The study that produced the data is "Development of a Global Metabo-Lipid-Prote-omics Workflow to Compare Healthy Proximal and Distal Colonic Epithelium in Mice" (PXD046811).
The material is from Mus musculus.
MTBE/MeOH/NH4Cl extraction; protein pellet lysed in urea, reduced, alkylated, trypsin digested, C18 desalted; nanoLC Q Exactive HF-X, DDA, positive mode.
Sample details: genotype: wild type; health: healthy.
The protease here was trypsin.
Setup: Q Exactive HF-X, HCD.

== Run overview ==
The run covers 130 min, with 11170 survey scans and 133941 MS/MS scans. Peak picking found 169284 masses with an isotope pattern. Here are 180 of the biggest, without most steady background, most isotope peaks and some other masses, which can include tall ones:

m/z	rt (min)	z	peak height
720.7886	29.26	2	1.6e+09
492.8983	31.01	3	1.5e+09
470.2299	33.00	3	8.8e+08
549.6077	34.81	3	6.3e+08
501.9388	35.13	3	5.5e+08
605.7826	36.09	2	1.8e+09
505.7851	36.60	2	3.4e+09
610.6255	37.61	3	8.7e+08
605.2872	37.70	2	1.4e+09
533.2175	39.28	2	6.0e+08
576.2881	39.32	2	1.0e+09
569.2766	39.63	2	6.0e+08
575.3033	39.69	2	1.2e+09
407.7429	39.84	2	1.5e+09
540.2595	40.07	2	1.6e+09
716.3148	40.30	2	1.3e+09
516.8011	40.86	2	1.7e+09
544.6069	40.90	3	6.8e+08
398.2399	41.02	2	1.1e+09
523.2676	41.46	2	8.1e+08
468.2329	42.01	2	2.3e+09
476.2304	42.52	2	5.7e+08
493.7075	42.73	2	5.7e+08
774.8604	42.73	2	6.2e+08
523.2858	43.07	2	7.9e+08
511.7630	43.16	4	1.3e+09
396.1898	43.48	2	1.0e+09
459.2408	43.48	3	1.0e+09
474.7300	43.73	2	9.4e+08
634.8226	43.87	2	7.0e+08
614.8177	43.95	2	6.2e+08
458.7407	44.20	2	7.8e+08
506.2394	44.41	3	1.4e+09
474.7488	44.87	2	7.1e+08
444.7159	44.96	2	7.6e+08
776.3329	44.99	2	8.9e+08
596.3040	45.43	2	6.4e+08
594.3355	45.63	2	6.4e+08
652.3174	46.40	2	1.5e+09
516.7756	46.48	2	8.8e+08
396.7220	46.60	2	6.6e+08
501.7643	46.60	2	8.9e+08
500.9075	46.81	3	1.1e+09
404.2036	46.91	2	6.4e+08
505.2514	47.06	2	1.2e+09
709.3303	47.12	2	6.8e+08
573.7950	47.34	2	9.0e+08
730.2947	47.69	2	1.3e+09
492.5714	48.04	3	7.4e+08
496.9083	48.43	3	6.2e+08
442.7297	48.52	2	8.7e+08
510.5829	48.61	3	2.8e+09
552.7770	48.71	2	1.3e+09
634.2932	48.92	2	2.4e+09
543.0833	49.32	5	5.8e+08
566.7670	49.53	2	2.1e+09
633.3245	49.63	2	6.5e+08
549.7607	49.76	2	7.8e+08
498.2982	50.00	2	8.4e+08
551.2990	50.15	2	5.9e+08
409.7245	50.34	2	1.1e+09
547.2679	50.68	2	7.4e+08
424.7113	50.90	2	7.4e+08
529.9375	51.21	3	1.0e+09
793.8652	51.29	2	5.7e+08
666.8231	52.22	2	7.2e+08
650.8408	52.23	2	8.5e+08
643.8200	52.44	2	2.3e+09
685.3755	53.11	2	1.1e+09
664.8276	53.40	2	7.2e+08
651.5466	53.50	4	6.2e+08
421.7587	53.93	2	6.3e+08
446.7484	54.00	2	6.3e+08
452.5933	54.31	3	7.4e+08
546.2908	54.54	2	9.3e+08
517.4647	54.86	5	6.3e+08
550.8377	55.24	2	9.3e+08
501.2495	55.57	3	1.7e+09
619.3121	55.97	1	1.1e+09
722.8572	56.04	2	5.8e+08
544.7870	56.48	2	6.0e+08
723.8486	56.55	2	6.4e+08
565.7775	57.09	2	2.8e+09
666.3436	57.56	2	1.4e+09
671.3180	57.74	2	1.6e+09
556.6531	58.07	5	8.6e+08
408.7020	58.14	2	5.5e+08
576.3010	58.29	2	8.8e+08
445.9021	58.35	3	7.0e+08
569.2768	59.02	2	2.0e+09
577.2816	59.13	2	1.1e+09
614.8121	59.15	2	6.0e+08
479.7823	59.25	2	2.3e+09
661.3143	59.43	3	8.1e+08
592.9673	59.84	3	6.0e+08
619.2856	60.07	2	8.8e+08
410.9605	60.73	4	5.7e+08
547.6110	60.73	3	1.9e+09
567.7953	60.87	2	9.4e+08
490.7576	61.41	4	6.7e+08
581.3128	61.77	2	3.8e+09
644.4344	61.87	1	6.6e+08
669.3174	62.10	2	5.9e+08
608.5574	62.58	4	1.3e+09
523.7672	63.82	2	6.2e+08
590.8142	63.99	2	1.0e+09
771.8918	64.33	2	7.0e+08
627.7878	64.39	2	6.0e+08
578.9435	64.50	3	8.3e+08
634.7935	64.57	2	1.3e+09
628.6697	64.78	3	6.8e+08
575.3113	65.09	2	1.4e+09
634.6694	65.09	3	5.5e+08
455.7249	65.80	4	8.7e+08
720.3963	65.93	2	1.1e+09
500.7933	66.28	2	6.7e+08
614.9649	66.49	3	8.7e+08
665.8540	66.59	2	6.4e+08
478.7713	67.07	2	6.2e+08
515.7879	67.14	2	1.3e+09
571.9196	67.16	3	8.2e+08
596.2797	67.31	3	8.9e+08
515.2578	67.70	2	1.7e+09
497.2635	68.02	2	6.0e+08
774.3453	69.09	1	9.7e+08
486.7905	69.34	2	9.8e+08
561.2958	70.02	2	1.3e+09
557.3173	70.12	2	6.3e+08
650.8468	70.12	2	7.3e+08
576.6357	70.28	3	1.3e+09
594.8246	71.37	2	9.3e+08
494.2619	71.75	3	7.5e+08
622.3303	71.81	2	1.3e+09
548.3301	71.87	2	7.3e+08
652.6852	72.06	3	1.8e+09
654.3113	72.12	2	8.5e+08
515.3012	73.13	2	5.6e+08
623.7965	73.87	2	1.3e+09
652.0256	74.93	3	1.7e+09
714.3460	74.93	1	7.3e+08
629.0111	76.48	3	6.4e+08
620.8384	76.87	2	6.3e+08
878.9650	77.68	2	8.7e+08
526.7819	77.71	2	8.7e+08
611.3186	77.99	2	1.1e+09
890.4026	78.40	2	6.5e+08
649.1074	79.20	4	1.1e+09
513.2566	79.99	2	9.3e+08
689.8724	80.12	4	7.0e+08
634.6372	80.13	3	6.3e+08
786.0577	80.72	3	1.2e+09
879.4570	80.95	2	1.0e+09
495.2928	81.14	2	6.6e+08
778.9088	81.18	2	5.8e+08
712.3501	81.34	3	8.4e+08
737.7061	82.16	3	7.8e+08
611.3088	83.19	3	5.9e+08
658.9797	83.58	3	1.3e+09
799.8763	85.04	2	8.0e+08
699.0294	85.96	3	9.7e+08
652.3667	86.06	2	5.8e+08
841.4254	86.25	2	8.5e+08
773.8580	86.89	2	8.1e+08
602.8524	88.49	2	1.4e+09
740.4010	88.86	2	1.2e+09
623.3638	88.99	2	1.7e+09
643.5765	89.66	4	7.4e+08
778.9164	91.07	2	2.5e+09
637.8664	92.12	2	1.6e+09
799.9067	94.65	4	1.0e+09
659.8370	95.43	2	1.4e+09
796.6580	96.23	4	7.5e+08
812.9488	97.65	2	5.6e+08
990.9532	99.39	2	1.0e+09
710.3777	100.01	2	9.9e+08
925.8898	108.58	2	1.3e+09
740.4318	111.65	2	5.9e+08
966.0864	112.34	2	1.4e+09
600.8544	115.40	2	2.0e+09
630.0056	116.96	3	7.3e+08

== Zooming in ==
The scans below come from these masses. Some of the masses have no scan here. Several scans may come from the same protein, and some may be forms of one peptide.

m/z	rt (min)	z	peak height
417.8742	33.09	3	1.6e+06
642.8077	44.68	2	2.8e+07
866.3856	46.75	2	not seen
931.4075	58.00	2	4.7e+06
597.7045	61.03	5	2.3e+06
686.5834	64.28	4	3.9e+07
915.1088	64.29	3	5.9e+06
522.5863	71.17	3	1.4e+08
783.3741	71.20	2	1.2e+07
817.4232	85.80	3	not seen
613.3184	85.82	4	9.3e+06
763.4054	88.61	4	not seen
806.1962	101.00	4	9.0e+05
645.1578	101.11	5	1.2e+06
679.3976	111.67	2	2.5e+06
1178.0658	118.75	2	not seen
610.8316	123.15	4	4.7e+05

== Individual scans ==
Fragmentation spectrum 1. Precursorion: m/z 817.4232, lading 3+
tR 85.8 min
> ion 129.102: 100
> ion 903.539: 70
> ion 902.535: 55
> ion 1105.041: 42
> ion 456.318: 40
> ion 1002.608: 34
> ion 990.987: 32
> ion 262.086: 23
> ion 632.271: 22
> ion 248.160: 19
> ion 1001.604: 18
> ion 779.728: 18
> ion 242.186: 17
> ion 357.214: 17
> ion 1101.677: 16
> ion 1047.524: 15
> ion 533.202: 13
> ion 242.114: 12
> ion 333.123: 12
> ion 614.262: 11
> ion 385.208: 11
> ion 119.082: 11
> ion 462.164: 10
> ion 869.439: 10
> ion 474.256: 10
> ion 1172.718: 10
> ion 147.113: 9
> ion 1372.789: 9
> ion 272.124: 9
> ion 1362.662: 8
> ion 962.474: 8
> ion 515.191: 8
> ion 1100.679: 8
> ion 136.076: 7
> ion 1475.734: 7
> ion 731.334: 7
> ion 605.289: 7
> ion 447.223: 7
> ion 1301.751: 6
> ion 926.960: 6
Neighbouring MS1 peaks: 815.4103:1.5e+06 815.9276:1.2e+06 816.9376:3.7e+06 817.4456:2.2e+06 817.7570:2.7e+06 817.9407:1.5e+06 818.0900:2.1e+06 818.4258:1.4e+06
Plausible peptides:
- LKDLGADYVLTEEELRMPETK | 0.99
Protein: Enoyl-[acyl-carrier-protein] reductase, mitochondrial (Mecr, Q9DCS3)
Peak assignments: y1 = 147.113, y2 = 248.160, y4 = 474.256, y5 = 605.289, y11 = 1362.662, y12 = 1475.734, y14²⁺ = 869.439, y15²⁺ = 926.960, y16²⁺ = 962.474, y17²⁺ = 990.987, y18²⁺ = 1047.524, y19²⁺ = 1105.041, y20³⁺ = 779.728, b2 = 242.186, b3 = 357.214, y1-H2O = 129.102, Imm-Y = 136.076
Apparently also in the isolation window: TC(+57.02)AEAVVPSYVPIVK (2+, m/z 816.94): b2 = 262.086, b3 = 333.123, y4 = 456.318, b4 = 462.164, b5 = 533.202, b6 = 632.271, y8 = 902.535, y9 = 1001.604, y10 = 1100.679

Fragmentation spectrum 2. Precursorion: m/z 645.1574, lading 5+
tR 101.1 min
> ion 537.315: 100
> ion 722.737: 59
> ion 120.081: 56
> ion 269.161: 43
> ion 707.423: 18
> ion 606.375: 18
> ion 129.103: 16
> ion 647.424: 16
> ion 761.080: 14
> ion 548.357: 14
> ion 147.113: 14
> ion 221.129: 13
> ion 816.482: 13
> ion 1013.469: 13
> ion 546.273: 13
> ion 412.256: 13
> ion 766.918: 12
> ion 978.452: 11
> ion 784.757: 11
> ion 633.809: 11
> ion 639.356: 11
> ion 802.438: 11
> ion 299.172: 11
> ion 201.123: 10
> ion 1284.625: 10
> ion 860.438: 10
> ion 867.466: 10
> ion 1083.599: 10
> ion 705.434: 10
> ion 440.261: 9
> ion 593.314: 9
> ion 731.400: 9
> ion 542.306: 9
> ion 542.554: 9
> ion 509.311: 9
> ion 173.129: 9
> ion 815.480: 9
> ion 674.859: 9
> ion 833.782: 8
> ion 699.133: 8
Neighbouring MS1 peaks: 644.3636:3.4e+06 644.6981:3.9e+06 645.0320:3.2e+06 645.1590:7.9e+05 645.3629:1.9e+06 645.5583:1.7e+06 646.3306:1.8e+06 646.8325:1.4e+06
Plausible peptides:
- QGLLPLTFADPSDYNKIHPVDKLTIQGLK | 0.90
Protein: Aconitate hydratase, mitochondrial (Aco2, Q99KI0)
Peak assignments: y1 = 147.113, y11²⁺ = 606.375, y19²⁺ = 1083.599, y19³⁺ = 722.737, y20³⁺ = 761.080, y21³⁺ = 784.757, y22³⁺ = 833.782, y23³⁺ = 867.466, b3 = 299.172, b4 = 412.256, b5 = 509.311, y1-H2O = 129.103, b7-H2O = 705.434, Imm-F = 120.081
Apparently also in the isolation window: DNHLLGTFDLTGIPPAPR (3+, m/z 645.34): y4 = 440.261, y5 = 537.315, y7 = 707.423, b9 = 1013.469, b12 = 1284.625

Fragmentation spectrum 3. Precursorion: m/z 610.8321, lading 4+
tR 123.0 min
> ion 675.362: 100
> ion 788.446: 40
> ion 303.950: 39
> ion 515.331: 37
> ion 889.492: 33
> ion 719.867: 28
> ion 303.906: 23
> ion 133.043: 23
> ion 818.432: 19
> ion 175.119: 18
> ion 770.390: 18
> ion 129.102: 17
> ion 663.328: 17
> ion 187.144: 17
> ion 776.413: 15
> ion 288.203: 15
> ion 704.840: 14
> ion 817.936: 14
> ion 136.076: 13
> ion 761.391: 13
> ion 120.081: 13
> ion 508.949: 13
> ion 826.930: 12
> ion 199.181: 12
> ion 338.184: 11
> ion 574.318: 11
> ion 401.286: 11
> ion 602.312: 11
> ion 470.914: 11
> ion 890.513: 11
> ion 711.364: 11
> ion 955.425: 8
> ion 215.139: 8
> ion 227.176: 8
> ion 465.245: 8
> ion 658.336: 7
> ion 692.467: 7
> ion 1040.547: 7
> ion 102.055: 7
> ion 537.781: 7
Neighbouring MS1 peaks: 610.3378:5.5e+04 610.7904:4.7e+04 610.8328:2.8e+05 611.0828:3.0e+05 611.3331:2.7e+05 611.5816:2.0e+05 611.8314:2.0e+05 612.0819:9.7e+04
Plausible peptides:
- KNHSPDEFKELILTLC(+57.02)NLIR | 0.99
Protein: Enoyl-[acyl-carrier-protein] reductase, mitochondrial (Mecr, Q9DCS3)
Peak assignments: y1 = 175.119, y2 = 288.203, y3 = 401.286, y4 = 515.331, y5 = 675.362, y5²⁺ = 338.184, y6 = 788.446, y7 = 889.492, b8 = 955.425, b11²⁺ = 663.328, b12²⁺ = 719.867, b13²⁺ = 776.413, b14²⁺ = 826.930, y5-NH3 = 658.336, b12-NH3²⁺ = 711.364, b14-H2O²⁺ = 817.936, internal-LT-CO = 187.144, internal-LI-CO = 199.181, internal-LT = 215.139, internal-LI = 227.176, Imm-E = 102.055, Imm-F = 120.081, Imm-C(cam) = 133.043, b14-H2O²⁺ iso1 = 818.432

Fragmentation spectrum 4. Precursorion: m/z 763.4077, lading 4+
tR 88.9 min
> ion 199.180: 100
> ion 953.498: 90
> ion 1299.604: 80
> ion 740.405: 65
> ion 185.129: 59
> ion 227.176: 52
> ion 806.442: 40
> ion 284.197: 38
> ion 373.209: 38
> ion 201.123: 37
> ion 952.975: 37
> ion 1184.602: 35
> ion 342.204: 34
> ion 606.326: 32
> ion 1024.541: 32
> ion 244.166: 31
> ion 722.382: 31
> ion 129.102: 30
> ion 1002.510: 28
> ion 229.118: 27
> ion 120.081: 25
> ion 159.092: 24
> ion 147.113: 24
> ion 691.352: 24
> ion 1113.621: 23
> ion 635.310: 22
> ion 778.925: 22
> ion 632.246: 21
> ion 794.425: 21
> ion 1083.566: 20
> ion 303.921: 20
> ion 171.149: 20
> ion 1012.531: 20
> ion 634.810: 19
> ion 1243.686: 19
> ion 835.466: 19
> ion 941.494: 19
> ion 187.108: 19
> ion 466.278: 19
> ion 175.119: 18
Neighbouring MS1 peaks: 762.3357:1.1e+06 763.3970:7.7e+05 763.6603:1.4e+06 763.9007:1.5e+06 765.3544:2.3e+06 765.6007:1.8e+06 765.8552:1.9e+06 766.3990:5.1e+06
Plausible peptides:
- FRGHLDNISNNLLIGAINIEN(+0.98)GKANSVR | 0.30
- FRGHLDNISNNLLIGAIN(+0.98)IENGKANSVR | 0.10
- FRGHLDNISNNLLIGAINIENGKAN(+0.98)SVR | 0.05
Localization is not certain.
Protein: Aconitate hydratase, mitochondrial (Aco2, Q99KI0), if the peptide is right
Peak assignments (best match): y1 = 175.119, y14²⁺ = 722.382, y15²⁺ = 778.925, y16²⁺ = 835.466, b8 = 953.498, b11²⁺ = 634.810, b12²⁺ = 691.352, y11-H2O = 1184.602, internal-LIG = 284.197, Imm-F = 120.081, b11²⁺ iso1 = 635.310

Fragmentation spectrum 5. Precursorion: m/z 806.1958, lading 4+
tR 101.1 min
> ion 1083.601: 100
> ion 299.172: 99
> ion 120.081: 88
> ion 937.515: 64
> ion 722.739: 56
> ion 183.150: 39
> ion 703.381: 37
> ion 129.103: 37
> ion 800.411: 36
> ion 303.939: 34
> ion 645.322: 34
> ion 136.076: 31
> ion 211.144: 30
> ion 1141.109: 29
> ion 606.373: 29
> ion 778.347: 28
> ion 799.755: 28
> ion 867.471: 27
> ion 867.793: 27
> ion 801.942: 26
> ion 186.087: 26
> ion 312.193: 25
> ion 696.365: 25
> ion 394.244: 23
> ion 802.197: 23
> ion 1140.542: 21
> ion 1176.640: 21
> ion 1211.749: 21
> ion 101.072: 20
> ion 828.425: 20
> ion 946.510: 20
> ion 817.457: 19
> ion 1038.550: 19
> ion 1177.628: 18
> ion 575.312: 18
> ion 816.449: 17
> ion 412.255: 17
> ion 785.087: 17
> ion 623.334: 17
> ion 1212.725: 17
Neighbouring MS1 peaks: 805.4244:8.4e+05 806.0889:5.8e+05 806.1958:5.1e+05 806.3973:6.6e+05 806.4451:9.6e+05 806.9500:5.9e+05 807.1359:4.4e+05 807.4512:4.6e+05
The same neutral mass as scan 2, in a different charge state and at about the same time. Recurring here: scan 2's b3, b4, y11²⁺, y19²⁺, y19³⁺ and y23³⁺.
Plausible peptides:
- QGLLPLTFADPSDYNKIHPVDKLTIQGLK | 0.90
Protein: Aconitate hydratase, mitochondrial (Aco2, Q99KI0)
Peak assignments: y11 = 1211.749, y11²⁺ = 606.373, y19²⁺ = 1083.601, y19³⁺ = 722.739, y20²⁺ = 1141.109, y21²⁺ = 1176.640, y23³⁺ = 867.471, y25³⁺ = 937.515, b2 = 186.087, b3 = 299.172, b4 = 412.255, y1-H2O = 129.103, b4-H2O = 394.244, b10-H2O = 1038.550, a1 = 101.072, prec-NH3⁴⁺ = 801.942, internal-LP-CO = 183.150, internal-LP = 211.144, internal-PLT = 312.193, internal-PLTFAD = 645.322, Imm-F = 120.081, Imm-Y = 136.076, prec-NH3⁴⁺ iso1 = 802.197

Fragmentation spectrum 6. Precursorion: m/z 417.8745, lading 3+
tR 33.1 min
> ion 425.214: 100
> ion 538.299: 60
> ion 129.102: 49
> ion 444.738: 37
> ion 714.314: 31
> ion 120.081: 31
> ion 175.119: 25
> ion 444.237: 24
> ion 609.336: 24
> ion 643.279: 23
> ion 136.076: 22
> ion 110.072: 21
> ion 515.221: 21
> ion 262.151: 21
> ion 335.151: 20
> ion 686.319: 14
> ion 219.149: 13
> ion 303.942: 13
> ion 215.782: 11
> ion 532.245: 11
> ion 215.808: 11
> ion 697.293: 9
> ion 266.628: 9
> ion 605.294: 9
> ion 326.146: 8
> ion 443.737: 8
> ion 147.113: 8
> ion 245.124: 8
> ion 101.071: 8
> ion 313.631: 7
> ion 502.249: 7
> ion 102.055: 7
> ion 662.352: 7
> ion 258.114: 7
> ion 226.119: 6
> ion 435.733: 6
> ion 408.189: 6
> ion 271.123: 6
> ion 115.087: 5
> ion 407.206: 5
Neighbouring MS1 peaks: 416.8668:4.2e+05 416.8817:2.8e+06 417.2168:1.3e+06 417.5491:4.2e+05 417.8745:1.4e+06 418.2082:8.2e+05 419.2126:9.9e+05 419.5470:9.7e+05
Plausible peptides:
- GGREDQALYSR | 0.99
Protein: 5-hydroxymethyl-dUMP N-hydrolase (Dnph1, Q80VJ3)
Peak assignments: y1 = 175.119, y2 = 262.151, y3 = 425.214, y4 = 538.299, y5 = 609.336, b5 = 515.221, b5²⁺ = 258.114, b6 = 643.279, b7 = 714.314, y2-NH3 = 245.124, y3-H2O = 407.206, y3-NH3 = 408.189, b6-NH3²⁺ = 313.631, b7-NH3 = 697.293, a7 = 686.319, Imm-Q = 101.071, Imm-E = 102.055, Imm-Y = 136.076

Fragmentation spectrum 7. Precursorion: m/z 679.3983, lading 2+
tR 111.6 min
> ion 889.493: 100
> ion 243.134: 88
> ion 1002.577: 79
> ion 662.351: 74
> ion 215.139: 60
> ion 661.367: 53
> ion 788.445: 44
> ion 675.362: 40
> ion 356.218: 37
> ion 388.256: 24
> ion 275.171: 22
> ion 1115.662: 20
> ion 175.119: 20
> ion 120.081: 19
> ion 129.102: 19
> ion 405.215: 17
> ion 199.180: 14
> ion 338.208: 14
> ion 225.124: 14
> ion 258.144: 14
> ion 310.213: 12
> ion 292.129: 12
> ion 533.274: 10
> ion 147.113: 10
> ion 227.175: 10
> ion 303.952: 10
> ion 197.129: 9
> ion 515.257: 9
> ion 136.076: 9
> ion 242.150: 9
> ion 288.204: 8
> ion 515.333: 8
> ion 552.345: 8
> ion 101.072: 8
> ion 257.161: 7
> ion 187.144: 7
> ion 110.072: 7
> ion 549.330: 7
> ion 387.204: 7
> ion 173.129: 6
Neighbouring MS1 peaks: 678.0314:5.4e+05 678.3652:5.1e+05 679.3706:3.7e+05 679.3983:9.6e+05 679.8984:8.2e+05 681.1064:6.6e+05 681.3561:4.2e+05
Compared with scan 3, this peptide measures about 1082.52 Da lighter. Recurring here: scan 3's y1, y2, y4, y5, y6 and y7.
Plausible peptides:
- ELILTLC(+57.02)NLIR | 0.99
Protein: Enoyl-[acyl-carrier-protein] reductase, mitochondrial (Mecr, Q9DCS3)
Peak assignments: y1 = 175.119, y2 = 288.204, y4 = 515.333, y5 = 675.362, y6 = 788.445, y7 = 889.493, y8 = 1002.577, y9 = 1115.662, b2 = 243.134, b3 = 356.218, y9-H2O²⁺ = 549.330, b2-H2O = 225.124, b3-H2O = 338.208, b5-H2O = 552.345, a2 = 215.139, internal-LI-CO = 199.180, internal-LI = 227.175

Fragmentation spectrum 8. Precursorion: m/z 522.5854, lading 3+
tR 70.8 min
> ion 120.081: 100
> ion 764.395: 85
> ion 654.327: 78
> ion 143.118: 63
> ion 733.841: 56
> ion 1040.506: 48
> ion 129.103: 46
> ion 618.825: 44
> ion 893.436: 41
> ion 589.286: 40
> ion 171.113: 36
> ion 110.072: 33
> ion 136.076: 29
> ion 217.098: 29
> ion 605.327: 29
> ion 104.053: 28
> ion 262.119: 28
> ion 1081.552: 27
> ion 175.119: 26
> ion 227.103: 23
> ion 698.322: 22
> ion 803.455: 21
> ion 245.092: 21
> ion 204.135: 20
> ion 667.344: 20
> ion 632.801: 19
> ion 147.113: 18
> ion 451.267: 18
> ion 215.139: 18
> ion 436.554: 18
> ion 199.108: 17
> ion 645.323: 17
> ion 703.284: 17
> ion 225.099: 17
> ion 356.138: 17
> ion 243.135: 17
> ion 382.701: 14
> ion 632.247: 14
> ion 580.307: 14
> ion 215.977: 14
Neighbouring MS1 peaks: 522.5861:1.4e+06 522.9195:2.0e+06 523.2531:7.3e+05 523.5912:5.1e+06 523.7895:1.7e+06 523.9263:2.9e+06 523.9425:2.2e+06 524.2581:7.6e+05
Plausible peptides:
- VAMSHFEPSEYIR | 0.99
Protein: Aconitate hydratase, mitochondrial (Aco2, Q99KI0)
Peak assignments: y1 = 175.119, y3 = 451.267, y4 = 580.307, y5 = 667.344, y6 = 764.395, y6²⁺ = 382.701, y7 = 893.436, y8 = 1040.506, y9²⁺ = 589.286, y10²⁺ = 632.801, y11²⁺ = 698.322, y12²⁺ = 733.841, b2 = 171.113, a2 = 143.118, internal-EP-CO = 199.108, internal-SH = 225.099, internal-EP = 227.103, internal-MSH = 356.138, Imm-M = 104.053, Imm-H = 110.072, Imm-F = 120.081, Imm-Y = 136.076

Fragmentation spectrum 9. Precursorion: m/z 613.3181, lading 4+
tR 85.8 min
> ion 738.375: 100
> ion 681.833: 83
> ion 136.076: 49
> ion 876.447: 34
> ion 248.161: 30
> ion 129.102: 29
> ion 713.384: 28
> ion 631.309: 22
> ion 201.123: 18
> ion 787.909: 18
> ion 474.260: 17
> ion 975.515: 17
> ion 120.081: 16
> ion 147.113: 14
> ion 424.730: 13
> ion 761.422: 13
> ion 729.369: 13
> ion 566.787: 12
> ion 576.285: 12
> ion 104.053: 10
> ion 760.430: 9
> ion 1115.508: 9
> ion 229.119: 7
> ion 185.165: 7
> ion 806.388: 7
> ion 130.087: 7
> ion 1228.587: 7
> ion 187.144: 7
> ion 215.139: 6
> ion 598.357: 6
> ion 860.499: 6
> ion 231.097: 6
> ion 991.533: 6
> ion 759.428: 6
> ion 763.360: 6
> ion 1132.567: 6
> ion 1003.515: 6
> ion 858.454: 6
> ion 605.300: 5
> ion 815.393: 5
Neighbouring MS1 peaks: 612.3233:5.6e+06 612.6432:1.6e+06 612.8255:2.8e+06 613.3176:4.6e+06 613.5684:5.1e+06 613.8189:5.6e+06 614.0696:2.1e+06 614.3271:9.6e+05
The same neutral mass as scan 1, at another charge and at about the same time. The peaks in common include that scan's y1, y2, y4 and y5.
Plausible peptides:
- LKDLGADYVLTEEELRMPETK | 0.99
Protein: Enoyl-[acyl-carrier-protein] reductase, mitochondrial (Mecr, Q9DCS3)
Peak assignments: y1 = 147.113, y2 = 248.161, y4 = 474.260, y5 = 605.300, y9 = 1132.567, y9²⁺ = 566.787, y10²⁺ = 631.309, y11²⁺ = 681.833, y12²⁺ = 738.375, y13²⁺ = 787.909, b6 = 598.357, b7 = 713.384, b8 = 876.447, b9 = 975.515, y1-H2O = 129.102, y1-NH3 = 130.087, y4-NH3²⁺ = 229.119, y12-H2O²⁺ = 729.369, internal-LT-CO = 187.144, internal-LT = 215.139, internal-TE = 231.097, Imm-M = 104.053, Imm-Y = 136.076

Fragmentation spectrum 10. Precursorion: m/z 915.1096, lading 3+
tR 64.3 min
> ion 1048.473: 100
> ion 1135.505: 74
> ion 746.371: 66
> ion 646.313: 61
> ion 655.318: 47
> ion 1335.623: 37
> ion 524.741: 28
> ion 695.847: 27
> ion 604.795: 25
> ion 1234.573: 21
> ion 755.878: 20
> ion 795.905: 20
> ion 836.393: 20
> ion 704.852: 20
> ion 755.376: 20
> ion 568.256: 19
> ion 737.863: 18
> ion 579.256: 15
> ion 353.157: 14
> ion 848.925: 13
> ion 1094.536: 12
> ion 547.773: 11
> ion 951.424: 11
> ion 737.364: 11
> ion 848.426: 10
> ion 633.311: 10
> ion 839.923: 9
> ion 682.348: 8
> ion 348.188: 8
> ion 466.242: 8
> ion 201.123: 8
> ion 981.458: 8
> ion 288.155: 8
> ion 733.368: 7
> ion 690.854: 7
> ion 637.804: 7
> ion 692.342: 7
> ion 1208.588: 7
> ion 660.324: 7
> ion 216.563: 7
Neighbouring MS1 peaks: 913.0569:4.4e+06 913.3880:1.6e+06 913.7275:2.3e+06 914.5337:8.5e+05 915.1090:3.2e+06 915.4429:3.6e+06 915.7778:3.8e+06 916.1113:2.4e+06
Plausible peptides:
- TNHIGHTGYLNTVTVSPDGSLC(+57.02)ASGGK | 0.99
Protein: Small ribosomal subunit protein RACK1 (Rack1, P68040)
Peak assignments: y4 = 348.188, y6 = 579.256, y7 = 692.342, y9 = 836.393, y10 = 951.424, y11 = 1048.473, y11²⁺ = 524.741, y12 = 1135.505, y12²⁺ = 568.256, y13 = 1234.573, y14 = 1335.623, b3 = 353.157, b4 = 466.242, b6 = 660.324, b9 = 981.458, b10 = 1094.536, b10²⁺ = 547.773, b11 = 1208.588, b11²⁺ = 604.795, b12²⁺ = 655.318, b13²⁺ = 704.852, b14²⁺ = 755.376, b16²⁺ = 848.426, b12-H2O²⁺ = 646.313, b13-H2O²⁺ = 695.847, b14-H2O²⁺ = 746.371, b15-H2O²⁺ = 795.905, internal-TV = 201.123, internal-TVS = 288.155, b14²⁺ iso1 = 755.878, b16²⁺ iso1 = 848.925

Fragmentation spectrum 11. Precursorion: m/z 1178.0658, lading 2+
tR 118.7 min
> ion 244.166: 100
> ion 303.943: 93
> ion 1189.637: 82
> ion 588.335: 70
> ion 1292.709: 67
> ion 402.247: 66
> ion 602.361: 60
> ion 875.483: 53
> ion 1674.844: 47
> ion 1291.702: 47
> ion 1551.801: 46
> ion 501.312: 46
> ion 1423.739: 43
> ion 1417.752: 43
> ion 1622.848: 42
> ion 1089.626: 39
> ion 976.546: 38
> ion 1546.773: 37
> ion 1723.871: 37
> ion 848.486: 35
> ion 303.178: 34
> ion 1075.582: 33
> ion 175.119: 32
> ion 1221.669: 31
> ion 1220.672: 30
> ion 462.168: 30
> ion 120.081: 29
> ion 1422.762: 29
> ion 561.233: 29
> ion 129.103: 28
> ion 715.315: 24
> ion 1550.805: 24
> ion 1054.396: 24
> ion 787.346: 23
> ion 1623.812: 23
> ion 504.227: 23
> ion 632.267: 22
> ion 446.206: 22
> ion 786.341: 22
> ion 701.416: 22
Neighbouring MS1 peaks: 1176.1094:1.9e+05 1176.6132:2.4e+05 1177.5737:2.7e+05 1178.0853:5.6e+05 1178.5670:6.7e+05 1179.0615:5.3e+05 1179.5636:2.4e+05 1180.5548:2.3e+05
Plausible peptides:
- VAM(+15.99)QDATAQ(+0.98)MAMLQFISSGLPK | 0.85
Protein: Aconitate hydratase, mitochondrial (Aco2, Q99KI0)
Peak assignments: y2 = 244.166, y5 = 501.312, y6 = 588.335, y7 = 701.416, y8 = 848.486, y9 = 976.546, y10 = 1089.626, y11 = 1220.672, y12 = 1291.702, y13 = 1422.762, y14 = 1551.801, y15 = 1622.848, y16 = 1723.871, b4 = 446.206, b5 = 561.233, b6 = 632.267, y1-H2O = 129.103, b7-H2O = 715.315, b8-H2O = 786.341, internal-AM(+15.99)QD = 462.168, Imm-F = 120.081, y11 iso1 = 1221.669, y12 iso1 = 1292.709

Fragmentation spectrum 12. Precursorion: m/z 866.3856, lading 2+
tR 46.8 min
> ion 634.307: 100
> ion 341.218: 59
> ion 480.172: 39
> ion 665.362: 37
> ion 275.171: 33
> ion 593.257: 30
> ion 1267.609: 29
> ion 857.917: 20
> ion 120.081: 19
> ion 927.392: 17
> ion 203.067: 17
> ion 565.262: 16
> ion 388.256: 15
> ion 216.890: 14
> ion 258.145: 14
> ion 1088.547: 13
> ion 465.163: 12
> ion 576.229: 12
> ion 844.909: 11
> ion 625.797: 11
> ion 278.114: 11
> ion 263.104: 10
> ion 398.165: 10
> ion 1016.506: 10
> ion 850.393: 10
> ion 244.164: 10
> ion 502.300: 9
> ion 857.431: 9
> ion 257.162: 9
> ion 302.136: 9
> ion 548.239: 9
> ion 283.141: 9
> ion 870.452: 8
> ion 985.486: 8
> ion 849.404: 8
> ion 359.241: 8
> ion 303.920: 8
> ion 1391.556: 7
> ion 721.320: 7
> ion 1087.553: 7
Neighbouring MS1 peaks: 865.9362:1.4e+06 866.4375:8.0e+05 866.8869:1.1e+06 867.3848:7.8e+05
Plausible peptides:
- SDFDPGQDTYQHPPK | 0.90
Protein: Aconitate hydratase, mitochondrial (Aco2, Q99KI0)
Peak assignments: y2 = 244.164, y3 = 341.218, y7 = 870.452, y8 = 985.486, y11 = 1267.609, y11²⁺ = 634.307, b2 = 203.067, b4 = 465.163, b12 = 1391.556, y11-NH3²⁺ = 625.797, internal-DF = 263.104, internal-PGQ = 283.141, internal-DPGQ = 398.165, Imm-F = 120.081

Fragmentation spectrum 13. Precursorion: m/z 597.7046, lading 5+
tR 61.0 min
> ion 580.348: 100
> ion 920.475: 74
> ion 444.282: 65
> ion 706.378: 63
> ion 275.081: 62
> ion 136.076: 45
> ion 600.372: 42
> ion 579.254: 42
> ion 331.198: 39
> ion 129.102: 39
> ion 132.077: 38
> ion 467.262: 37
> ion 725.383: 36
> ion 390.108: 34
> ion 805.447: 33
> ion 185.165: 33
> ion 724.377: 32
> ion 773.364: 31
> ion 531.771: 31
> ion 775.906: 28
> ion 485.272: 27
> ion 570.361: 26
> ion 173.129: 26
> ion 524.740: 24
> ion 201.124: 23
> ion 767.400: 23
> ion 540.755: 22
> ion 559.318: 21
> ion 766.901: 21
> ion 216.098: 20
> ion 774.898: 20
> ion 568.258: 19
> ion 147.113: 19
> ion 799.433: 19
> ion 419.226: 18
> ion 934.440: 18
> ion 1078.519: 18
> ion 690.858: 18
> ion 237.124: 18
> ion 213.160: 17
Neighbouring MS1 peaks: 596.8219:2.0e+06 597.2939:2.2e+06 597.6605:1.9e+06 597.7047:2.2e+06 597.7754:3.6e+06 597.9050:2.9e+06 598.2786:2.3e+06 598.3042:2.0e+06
Relative to scan 10, this peptide measures about 241.18 Da heavier. Recurring here: scan 10's y6, y11²⁺ and y12²⁺. Moved by the same mass, divided by the ion's charge: that scan's b11²⁺ to 725.383 (b13²⁺ here), b12²⁺ to 775.906 (b14²⁺ here).
Plausible peptides:
- LKTNHIGHTGYLNTVTVSPDGSLC(+57.02)ASGGK | 0.90
Protein: Small ribosomal subunit protein RACK1 (Rack1, P68040)
Peak assignments: y1 = 147.113, y5 = 419.226, y6 = 579.254, y11²⁺ = 524.740, y12²⁺ = 568.258, b13²⁺ = 725.383, b14²⁺ = 775.906, y1-H2O = 129.102, b14-H2O²⁺ = 766.901, b14-NH3²⁺ = 767.400, internal-ASG = 216.098, Imm-Y = 136.076
Apparently also in the isolation window: NC(+57.02)DVFDPVTK (2+, m/z 597.78): b2 = 275.081, b3 = 390.108, y4 = 444.282, y6 = 706.378, y7 = 805.447, y8 = 920.475

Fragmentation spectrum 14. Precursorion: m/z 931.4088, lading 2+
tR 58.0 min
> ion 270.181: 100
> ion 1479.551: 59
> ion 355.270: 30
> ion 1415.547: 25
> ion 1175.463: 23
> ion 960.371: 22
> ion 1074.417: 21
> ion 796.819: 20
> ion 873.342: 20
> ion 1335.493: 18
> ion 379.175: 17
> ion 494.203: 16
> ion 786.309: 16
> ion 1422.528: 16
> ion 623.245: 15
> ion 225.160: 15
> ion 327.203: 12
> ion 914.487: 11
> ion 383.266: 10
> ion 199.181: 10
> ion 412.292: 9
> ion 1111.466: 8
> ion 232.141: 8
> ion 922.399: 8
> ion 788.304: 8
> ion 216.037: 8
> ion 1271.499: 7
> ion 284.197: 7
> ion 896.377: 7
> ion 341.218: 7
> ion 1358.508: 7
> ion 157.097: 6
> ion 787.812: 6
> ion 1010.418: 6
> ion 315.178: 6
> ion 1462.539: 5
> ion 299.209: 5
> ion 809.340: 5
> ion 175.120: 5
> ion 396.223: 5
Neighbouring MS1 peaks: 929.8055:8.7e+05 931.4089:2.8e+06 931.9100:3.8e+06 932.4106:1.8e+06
Plausible peptides:
- VGLIGSC(+57.02)TNSSYEDM(+15.99)GR | 0.99
Protein: Aconitate hydratase, mitochondrial (Aco2, Q99KI0)
Peak assignments: y1 = 175.120, y2 = 232.141, y3 = 379.175, y4 = 494.203, y5 = 623.245, y6 = 786.309, y7 = 873.342, y8 = 960.371, y9 = 1074.417, y10 = 1175.463, y11 = 1335.493, y12 = 1422.528, y13 = 1479.551, y14²⁺ = 796.819, b2 = 157.097, b3 = 270.181, b4 = 383.266, y3-CH4SO = 315.178, y7-CH4SO = 809.340, y8-CH4SO = 896.377, y9-CH4SO = 1010.418, y10-CH4SO = 1111.466, y11-CH4SO = 1271.499, y13-CH4SO = 1415.547, y14-H2O²⁺ = 787.812, y14-NH3²⁺ = 788.304, a4 = 355.270, prec-H2O²⁺ = 922.399, internal-GLI = 284.197, internal-GLIG = 341.218

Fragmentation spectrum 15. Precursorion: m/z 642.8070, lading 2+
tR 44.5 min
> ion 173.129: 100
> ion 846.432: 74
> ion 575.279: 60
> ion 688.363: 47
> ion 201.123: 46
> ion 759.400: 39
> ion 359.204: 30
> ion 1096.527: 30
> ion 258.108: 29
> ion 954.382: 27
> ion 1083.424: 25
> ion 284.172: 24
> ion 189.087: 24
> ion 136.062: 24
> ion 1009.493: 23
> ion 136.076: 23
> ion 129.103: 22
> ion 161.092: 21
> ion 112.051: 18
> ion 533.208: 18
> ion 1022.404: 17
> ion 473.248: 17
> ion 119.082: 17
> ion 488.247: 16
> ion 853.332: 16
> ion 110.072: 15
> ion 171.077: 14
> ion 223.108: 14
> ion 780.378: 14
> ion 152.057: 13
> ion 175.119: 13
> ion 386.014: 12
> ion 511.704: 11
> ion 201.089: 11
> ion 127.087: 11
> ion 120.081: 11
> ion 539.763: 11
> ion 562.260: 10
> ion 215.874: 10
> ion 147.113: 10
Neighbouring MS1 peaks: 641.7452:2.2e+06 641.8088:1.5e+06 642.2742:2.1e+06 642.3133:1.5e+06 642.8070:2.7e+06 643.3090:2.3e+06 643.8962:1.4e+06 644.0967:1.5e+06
Plausible peptides:
- TSSYSALSEPSR | 0.99
Protein: Enoyl-[acyl-carrier-protein] reductase, mitochondrial (Mecr, Q9DCS3)
Peak assignments: y1 = 175.119, y3 = 359.204, y4 = 488.247, y5 = 575.279, y6 = 688.363, y7 = 759.400, y8 = 846.432, y9 = 1009.493, y10 = 1096.527, b2 = 189.087, y10-H2O²⁺ = 539.763, b2-H2O = 171.077, b3-H2O = 258.108, a2 = 161.092, internal-LS-CO = 173.129, internal-LS = 201.123, Imm-Y = 136.076

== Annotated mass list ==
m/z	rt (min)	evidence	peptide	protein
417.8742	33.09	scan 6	GGREDQALYSR	Dnph1
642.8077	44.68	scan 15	TSSYSALSEPSR	Mecr
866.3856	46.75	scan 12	SDFDPGQDTYQHPPK	Aco2
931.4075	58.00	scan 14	VGLIGSC(+57.02)TNSSYEDM(+15.99)GR	Aco2
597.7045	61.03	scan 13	LKTNHIGHTGYLNTVTVSPDGSLC(+57.02)ASGGK	Rack1
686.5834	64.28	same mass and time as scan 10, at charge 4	TNHIGHTGYLNTVTVSPDGSLC(+57.02)ASGGK	Rack1
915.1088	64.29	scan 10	TNHIGHTGYLNTVTVSPDGSLC(+57.02)ASGGK	Rack1
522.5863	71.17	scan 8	VAMSHFEPSEYIR	Aco2
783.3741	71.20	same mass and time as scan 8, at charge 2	VAMSHFEPSEYIR	Aco2
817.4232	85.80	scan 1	LKDLGADYVLTEEELRMPETK	Mecr
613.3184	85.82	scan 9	LKDLGADYVLTEEELRMPETK	Mecr
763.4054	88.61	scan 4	FRGHLDNISNNLLIGAINIEN(+0.98)GKANSVR (only a guess)	Aco2, if the peptide is right
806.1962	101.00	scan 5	QGLLPLTFADPSDYNKIHPVDKLTIQGLK	Aco2
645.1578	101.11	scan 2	QGLLPLTFADPSDYNKIHPVDKLTIQGLK	Aco2
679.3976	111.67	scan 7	ELILTLC(+57.02)NLIR	Mecr
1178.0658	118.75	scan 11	VAM(+15.99)QDATAQ(+0.98)MAMLQFISSGLPK	Aco2
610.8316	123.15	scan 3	KNHSPDEFKELILTLC(+57.02)NLIR	Mecr

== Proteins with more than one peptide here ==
- Scans 1, 3, 7, 9 and 15: 4 peptides of Enoyl-[acyl-carrier-protein] reductase, mitochondrial (Mecr, Q9DCS3). These scans cover residues 31-42, 228-248 and 317-336 of its 373 residues.
- Scans 2, 5, 8, 11, 12 and 14: 5 peptides of Aconitate hydratase, mitochondrial (Aco2, Q99KI0). These scans cover residues 32-44, 96-117, 379-395, 535-549 and 702-730 of its 780 residues. Scan 4 may belong here too.
- Scans 10 and 13: 2 peptides of Small ribosomal subunit protein RACK1 (Rack1, P68040). These scans cover residues 184-212 of its 317 residues.